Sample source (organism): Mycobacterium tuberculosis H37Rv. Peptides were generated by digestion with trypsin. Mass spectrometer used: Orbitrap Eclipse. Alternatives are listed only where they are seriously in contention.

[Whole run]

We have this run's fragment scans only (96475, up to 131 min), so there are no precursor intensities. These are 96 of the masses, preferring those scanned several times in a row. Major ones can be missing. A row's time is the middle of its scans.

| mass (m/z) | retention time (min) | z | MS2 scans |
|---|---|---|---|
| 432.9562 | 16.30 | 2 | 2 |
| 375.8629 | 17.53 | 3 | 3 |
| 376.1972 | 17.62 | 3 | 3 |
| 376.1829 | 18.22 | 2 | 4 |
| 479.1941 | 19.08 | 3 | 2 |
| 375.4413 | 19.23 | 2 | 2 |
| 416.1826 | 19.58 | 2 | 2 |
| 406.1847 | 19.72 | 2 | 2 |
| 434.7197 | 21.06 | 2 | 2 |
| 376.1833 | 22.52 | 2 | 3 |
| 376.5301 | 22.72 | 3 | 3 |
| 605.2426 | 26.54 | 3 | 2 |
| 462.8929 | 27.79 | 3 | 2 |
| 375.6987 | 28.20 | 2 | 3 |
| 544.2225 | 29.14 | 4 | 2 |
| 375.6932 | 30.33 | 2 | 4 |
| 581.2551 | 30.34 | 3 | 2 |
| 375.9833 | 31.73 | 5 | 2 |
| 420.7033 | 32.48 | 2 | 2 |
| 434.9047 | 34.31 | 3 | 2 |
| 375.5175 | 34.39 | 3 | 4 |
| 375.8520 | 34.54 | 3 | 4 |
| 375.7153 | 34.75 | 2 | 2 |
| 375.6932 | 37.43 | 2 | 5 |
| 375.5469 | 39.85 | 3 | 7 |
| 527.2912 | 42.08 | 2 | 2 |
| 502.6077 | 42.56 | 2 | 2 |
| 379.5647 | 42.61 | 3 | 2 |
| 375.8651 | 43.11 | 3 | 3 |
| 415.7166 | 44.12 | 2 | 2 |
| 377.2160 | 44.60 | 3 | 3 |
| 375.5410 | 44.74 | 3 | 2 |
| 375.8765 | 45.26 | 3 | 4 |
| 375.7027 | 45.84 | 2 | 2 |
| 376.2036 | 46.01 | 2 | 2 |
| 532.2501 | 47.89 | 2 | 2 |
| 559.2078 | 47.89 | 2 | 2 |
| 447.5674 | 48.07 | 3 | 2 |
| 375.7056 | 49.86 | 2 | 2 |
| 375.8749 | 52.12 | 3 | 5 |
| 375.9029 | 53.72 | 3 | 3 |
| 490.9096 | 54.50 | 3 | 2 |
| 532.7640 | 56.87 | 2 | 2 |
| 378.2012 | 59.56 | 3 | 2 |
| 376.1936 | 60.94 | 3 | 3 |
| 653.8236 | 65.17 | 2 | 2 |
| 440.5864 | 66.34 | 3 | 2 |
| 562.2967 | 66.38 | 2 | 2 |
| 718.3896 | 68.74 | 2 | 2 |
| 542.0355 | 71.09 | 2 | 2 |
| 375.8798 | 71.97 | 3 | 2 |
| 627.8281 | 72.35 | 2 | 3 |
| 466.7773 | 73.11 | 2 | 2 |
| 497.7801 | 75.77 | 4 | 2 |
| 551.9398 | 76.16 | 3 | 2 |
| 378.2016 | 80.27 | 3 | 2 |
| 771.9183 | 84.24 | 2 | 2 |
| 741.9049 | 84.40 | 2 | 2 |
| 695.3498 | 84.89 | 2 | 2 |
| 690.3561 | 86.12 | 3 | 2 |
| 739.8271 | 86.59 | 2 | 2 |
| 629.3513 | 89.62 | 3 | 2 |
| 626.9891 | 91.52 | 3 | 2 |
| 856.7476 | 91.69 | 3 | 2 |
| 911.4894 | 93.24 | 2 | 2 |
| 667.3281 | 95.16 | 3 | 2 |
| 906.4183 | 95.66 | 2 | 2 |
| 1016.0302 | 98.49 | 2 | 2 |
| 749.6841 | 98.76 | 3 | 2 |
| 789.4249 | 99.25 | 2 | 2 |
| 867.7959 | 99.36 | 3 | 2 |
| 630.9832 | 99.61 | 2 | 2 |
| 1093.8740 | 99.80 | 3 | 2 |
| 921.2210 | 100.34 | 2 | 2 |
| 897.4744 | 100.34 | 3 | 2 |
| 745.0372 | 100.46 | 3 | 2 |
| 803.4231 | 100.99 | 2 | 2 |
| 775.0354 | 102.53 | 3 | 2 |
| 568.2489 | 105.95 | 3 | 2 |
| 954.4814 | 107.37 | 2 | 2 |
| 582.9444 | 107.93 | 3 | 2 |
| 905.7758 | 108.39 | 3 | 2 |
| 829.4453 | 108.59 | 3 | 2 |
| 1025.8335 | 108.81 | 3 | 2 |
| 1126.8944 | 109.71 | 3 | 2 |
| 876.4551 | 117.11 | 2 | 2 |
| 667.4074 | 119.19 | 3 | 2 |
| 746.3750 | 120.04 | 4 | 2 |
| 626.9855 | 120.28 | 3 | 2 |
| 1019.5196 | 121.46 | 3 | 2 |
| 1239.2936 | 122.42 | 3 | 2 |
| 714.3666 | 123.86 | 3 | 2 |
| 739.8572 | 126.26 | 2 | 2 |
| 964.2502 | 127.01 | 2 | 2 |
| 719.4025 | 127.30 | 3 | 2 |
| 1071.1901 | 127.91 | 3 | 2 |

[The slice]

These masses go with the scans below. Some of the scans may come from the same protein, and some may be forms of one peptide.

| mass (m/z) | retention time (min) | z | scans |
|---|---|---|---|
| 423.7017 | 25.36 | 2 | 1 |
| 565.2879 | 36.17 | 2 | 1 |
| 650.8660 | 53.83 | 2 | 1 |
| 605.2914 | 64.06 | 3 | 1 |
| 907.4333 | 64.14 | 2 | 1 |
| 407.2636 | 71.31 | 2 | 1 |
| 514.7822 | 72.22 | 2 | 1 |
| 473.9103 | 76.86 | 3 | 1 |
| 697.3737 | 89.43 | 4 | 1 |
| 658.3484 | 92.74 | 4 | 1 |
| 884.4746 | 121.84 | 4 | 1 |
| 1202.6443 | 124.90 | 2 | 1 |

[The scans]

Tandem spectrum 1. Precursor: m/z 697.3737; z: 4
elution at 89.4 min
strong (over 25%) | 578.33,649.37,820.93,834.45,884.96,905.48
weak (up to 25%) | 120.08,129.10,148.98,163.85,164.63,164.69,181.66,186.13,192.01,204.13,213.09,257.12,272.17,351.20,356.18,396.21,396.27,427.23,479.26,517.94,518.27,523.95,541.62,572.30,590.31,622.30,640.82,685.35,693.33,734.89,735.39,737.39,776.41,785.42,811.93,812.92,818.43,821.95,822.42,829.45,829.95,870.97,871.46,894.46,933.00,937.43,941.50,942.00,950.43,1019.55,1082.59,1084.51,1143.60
Matched peaks: y2 (204.13) | y3 (351.20) | y5 (479.26) | y6 (578.33) | y7 (649.37) | y9 (834.45) | y10 (905.48) | b8 (822.42) | b11 (1143.60) | b11 2+ (572.30) | b13 2+ (685.35) | b14 2+ (734.89) | b15 2+ (785.42) | b15 3+ (523.95) | b16 2+ (820.93) | b17 2+ (884.96) | b17 3+ (590.31) | b18 2+ (941.50) | y1-H2O (129.10) | y2-H2O (186.13) | b15-H2O 2+ (776.41) | b16-H2O 2+ (811.93) | b18-NH3 2+ (933.00) | internal AGQ (257.12) | imm(F) (120.08) | b14 2+ isotope (735.39) | b18 2+ isotope (942.00)
Ranking: {"RAHTVAADLAHPEVTAQLAGQAVGAFGK": "confident"}

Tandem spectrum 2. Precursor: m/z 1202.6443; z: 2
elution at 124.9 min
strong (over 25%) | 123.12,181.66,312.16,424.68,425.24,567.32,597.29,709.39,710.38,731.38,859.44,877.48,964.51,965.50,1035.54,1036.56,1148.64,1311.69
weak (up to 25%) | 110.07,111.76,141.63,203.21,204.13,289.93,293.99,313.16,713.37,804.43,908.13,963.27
Matched peaks: y2 (204.13) | y7 (709.39) | y9 (877.48) | y10 (964.51) | y11 (1035.54) | y12 (1148.64) | y13 (1311.69) | b6 (597.29) | b7 (710.38) | internal DPV (312.16) | internal PVDI (425.24)
Ranking: {"LGDPVDIAAAAVYLASPAGSFLTGK": "probable"}

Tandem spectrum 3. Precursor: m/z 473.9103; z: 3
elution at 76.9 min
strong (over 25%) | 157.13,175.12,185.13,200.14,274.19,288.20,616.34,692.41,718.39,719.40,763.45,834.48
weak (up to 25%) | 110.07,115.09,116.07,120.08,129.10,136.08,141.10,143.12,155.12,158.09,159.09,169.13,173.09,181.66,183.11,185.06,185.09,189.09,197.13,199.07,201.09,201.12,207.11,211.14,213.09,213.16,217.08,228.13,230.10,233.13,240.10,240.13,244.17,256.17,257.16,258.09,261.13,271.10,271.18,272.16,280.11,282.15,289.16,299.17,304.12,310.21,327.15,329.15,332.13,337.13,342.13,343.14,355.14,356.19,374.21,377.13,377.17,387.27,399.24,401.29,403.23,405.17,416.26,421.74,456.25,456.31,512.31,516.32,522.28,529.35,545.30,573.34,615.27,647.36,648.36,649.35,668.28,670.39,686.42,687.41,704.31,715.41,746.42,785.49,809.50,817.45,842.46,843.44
Matched peaks: y1 (175.12) | y2 (288.20) | y3 (416.26) | y4 (545.30) | y5 (616.34) | y6 (715.41) | b2 (189.09) | b4 (405.17) | b7 (704.31) | y1-NH3 (158.09) | y2-NH3 (271.18) | y3-NH3 (399.24) | b6-H2O (615.27) | a4 (377.17)
Ranking: {"TSSELDAVAEQIR selected as M+1": "confident"}

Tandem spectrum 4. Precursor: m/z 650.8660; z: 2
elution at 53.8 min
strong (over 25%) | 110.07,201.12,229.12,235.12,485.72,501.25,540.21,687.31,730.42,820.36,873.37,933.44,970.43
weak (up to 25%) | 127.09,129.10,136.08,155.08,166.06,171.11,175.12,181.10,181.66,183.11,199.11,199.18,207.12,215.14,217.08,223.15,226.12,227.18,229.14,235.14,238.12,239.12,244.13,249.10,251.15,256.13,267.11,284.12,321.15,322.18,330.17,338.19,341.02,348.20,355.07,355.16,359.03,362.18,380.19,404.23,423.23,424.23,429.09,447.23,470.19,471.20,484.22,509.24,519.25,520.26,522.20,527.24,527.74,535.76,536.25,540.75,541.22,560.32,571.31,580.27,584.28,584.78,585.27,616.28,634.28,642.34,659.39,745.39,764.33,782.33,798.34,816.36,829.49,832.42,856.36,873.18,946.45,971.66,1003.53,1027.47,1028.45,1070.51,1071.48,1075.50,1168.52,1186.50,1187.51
Matched peaks: y1 (175.12) | y5 (447.23) | y6 (560.32) | y7 (659.39) | y8 (730.42) | y9 (829.49) | b2 (229.12) | b5 (571.31) | a2 (201.12)
Ranking: {"LDDKVAVITGGGR": "probable"}
Likely interfering peptide: IDTPGEADYYR, 2+, precursor 650.30. Ions: b3 (330.17) | y2 (338.19) | y3 (501.25) | y4 (616.28) | y5 (687.31) | y6 (816.36) | y7 (873.37) | y8 (970.43) | y9 (1071.48) | y10 (1186.50)

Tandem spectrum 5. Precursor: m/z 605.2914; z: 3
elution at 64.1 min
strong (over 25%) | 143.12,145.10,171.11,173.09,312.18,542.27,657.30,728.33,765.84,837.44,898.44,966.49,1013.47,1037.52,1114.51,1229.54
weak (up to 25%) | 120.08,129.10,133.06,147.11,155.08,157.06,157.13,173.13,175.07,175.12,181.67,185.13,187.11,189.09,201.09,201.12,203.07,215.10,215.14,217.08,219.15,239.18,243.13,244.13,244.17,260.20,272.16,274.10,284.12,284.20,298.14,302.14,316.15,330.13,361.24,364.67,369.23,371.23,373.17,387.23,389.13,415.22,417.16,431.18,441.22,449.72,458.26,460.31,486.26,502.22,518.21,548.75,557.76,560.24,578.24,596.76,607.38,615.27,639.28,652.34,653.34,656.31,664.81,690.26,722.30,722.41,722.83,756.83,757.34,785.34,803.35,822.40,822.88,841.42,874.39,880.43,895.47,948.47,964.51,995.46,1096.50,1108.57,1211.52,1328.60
Matched peaks: y1 (175.12) | y2 (312.18) | y3 (441.22) | y4 (542.27) | y5 (657.30) | y6 (728.33) | y6 2+ (364.67) | y7 (841.42) | y8 (898.44) | y8 2+ (449.72) | y9 (1013.47) | y10 (1114.51) | y10 2+ (557.76) | y11 (1229.54) | y11 2+ (615.27) | y12 (1328.60) | y12 2+ (664.81) | y14 2+ (765.84) | b2 (171.11) | b3 (284.20) | b4 (371.23) | b5 (486.26) | y5-H2O (639.28) | y8-H2O (880.43) | y9-H2O (995.46) | y10-H2O (1096.50) | y10-H2O 2+ (548.75) | y11-H2O (1211.52) | y14-H2O 2+ (756.83) | a2 (143.12) | a5 (458.26) | internal AI-CO (157.13) | internal IS-CO (173.13) | internal SD-CO (175.07) | internal AI (185.13) | internal DV-CO (187.11) | internal DT-CO (189.09) | internal IS (201.12) | internal SD (203.07) | internal DV (215.10) | internal DT (217.08) | internal AIS (272.16) | internal TDG (274.10) | internal SDV-H2O (284.12) | internal ISD-H2O (298.14) | internal SDV (302.14) | internal ISD (316.15) | internal DVD (330.13) | internal DTDG (389.13) | internal ISDV (415.22) | internal SDVD (417.16) | internal DVDT (431.18) | y14-H2O 2+ isotope (757.34)
Ranking: {"VAISDVDTDGLADTEHR": "confident"}

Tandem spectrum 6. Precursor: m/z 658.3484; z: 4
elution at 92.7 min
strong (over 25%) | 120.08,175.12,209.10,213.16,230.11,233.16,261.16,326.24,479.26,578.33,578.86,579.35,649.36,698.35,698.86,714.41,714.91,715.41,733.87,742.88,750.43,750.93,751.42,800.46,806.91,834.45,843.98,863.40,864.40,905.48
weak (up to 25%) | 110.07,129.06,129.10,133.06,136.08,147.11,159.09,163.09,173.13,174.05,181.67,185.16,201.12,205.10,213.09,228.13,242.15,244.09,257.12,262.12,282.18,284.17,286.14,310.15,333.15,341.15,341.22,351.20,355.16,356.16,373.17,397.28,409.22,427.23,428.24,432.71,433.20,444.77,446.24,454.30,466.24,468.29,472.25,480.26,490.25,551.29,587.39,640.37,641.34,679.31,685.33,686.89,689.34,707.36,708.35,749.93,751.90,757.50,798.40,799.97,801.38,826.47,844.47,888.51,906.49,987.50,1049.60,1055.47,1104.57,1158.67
Relative to scan 1, the neutral mass is about 156.10 Da lighter. Recurring here: scan 1's y3, y5, y6, y7, y9 and y10. Moved by the same mass, divided by the ion's charge: scan 1's b11 to 987.50 (b10 here), b15 2+ to 707.36 (b14 2+ here), b16 2+ to 742.88 (b15 2+ here), b17 2+ to 806.91 (b16 2+ here).
Matched peaks: y1 (147.11) | y3 (351.20) | y5 (479.26) | y6 (578.33) | y7 (649.36) | y9 (834.45) | y10 (905.48) | b2 (209.10) | b3 (310.15) | b4 (409.22) | b5 (480.26) | b6 (551.29) | b10 (987.50) | b14 2+ (707.36) | b15 2+ (742.88) | b16 2+ (806.91) | y1-H2O (129.10) | b14-H2O 2+ (698.35) | b15-H2O 2+ (733.87) | b16-NH3 2+ (798.40) | internal AVG (228.13) | internal VAA (242.15) | internal AGQ (257.12) | internal GAFG (333.15) | imm(H) (110.07) | imm(F) (120.08) | b14-H2O 2+ isotope (698.86)
Ranking: {"AHTVAADLAHPEVTAQLAGQAVGAFGK": "confident"}

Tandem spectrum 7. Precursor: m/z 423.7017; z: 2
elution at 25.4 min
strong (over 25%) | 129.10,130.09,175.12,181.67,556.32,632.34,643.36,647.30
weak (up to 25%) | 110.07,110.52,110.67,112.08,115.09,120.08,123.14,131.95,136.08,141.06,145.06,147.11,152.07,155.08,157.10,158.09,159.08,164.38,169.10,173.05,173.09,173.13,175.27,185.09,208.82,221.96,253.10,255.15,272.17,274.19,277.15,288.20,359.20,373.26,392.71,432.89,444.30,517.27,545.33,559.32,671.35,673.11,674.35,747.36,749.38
Matched peaks: y1 (175.12) | y2 (274.19) | y3 (373.26) | y4 (444.30) | y5 (559.32) | y6 (674.35) | b2 (173.05) | y1-NH3 (158.09) | a2 (145.06)
Ranking: {"DGDDAVVR": "confident"}

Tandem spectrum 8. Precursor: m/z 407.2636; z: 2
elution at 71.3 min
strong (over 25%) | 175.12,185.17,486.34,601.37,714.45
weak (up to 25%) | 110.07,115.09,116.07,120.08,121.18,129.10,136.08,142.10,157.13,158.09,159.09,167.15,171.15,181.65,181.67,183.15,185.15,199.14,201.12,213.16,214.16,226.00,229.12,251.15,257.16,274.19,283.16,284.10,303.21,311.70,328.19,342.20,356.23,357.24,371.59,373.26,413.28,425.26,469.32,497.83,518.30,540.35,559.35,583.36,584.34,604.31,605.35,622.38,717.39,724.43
Matched peaks: y1 (175.12) | y2 (274.19) | y3 (373.26) | y4 (486.34) | y5 (601.37) | y6 (714.45) | b2 (213.16) | b3 (328.19) | y1-NH3 (158.09) | y2-NH3 (257.16) | y3-NH3 (356.23) | y4-NH3 (469.32) | y5-H2O (583.36) | y5-NH3 (584.34) | a2 (185.17) | internal VV-CO (171.15) | internal VV (199.14) | internal LD-CO (201.12) | internal LD (229.12) | internal LDL (342.20)
Ranking: {"VLDLVVR": "confident"}

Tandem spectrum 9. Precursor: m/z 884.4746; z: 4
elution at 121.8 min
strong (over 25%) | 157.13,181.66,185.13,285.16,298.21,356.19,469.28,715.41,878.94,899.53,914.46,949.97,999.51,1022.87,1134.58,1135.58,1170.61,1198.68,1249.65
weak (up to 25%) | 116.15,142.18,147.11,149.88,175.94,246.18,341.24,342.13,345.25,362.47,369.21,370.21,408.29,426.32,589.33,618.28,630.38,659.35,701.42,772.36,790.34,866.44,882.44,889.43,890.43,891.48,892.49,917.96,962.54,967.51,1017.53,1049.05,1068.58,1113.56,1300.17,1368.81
Matched peaks: y15 2+ (878.94) | y16 2+ (914.46) | y17 2+ (949.97) | y18 2+ (999.51) | y19 2+ (1049.05) | y20 2+ (1113.56) | b3 (285.16) | b5 (469.28) | y18-CH4SO 2+ (967.51) | internal VAAN (356.19) | internal NAIA (370.21)
Ranking: {"VNAIAPGSILTSALEVVAANDELRAPM(ox)EQATPLR selected as M+1": "possible"}

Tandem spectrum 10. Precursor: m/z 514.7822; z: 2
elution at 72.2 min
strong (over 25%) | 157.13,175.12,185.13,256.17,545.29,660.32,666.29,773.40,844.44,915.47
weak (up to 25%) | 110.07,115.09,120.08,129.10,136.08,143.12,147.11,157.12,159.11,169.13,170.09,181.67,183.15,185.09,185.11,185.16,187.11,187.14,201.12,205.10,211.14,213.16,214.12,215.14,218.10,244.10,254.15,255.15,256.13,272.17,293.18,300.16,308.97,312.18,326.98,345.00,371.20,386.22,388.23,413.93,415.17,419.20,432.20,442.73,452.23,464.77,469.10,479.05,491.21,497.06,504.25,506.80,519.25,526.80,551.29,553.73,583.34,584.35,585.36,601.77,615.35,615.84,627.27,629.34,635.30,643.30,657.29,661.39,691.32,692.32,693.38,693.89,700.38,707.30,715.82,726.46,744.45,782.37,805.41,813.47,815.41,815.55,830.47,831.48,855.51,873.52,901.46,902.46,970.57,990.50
Matched peaks: y1 (175.12) | y2 (272.17) | y3 (432.20) | y4 (545.29) | y5 (660.32) | y6 (773.40) | y7 (844.44) | y8 (915.47) | b2 (185.13) | b3 (256.17) | y2-NH3 (255.15) | y3-NH3 (415.17) | a2 (157.13) | internal ALD (300.16) | internal AALD (371.20)
Ranking: {"LAALDLC(cam)PR": "confident"}

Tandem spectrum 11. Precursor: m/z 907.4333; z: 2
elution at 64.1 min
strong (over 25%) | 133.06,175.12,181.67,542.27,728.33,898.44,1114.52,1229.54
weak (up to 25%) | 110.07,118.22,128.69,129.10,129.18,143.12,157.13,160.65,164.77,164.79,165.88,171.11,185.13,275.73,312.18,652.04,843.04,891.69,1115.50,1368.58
The same neutral mass as scan 5, in a different charge state and at about the same time. Shared peaks include that scan's b2, y1, y2, y4, y6, y8, y10 and y11.
Matched peaks: y1 (175.12) | y2 (312.18) | y4 (542.27) | y6 (728.33) | y8 (898.44) | y10 (1114.52) | y11 (1229.54) | b2 (171.11) | a2 (143.12) | internal AI-CO (157.13) | internal AI (185.13) | imm(H) (110.07)
Ranking: {"VAISDVDTDGLADTEHR": "confident"}

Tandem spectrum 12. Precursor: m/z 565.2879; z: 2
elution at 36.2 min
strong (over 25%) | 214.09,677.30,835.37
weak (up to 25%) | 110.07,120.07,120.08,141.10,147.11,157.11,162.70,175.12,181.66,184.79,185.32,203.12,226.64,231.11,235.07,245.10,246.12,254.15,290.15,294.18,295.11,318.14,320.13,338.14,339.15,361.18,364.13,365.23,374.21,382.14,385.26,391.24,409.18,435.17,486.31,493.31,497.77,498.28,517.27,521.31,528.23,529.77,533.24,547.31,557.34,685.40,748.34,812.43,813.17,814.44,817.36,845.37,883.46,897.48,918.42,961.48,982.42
Matched peaks: y1 (175.12) | y3 (385.26) | y4 (486.31) | y5 (557.34) | y6 (685.40) | y7 (814.44) | y8 (961.48) | y9 2+ (529.77) | y1-H2O (157.11) | y8-CH4SO (897.48) | y9-CH4SO 2+ (497.77) | a2 (141.10)
Ranking: {"APM(ox)EQATPLR": "confident"}
Likely interfering peptide: FM(ox)SAC(cam)GVADR, 2+, precursor 565.24. Ions: y2 (290.15) | b2 (295.11) | y3 (361.18) | b3 (382.14) | y5 (517.27) | y6 (677.30) | y7 (748.34) | y8 (835.37) | y9 (982.42)

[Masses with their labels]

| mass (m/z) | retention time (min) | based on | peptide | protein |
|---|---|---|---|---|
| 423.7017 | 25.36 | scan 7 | DGDDAVVR | hsp |
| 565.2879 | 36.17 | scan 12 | APM(ox)EQATPLR | Rv0927c |
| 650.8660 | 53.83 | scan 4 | LDDKVAVITGGGR | Rv0927c |
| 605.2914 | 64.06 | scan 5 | VAISDVDTDGLADTEHR | Putative oxidoreductase SadH (O50460) |
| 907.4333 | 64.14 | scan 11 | VAISDVDTDGLADTEHR | Putative oxidoreductase SadH (O50460) |
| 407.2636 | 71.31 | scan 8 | VLDLVVR | Putative oxidoreductase SadH (O50460) |
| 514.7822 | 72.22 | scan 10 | LAALDLC(cam)PR | Rv0927c |
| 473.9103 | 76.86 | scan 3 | TSSELDAVAEQIR selected as M+1 | Rv0927c |
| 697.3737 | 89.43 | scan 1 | RAHTVAADLAHPEVTAQLAGQAVGAFGK | Rv0927c |
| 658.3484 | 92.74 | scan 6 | AHTVAADLAHPEVTAQLAGQAVGAFGK | Rv0927c |
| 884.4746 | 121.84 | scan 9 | VNAIAPGSILTSALEVVAANDELRAPM(ox)EQATPLR selected as M+1 (uncertain) | Rv0927c, if the peptide is right |
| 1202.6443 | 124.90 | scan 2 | LGDPVDIAAAAVYLASPAGSFLTGK | Rv0927c |

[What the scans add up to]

- Scans 1, 2, 3, 4, 6, 10 and 12: 7 peptides of Uncharacterized oxidoreductase Rv0927c (Rv0927c, P9WGQ5). These scans cover residues 8-20, 43-55, 60-87, 173-181, 208-217 and 219-243 of its 263 residues. Scan 9 may belong here too.
- Scans 5, 8 and 11: 2 peptides of Putative oxidoreductase SadH (Rv1245c, O50460). These scans cover residues 33-49 and 248-254 of its 276 residues.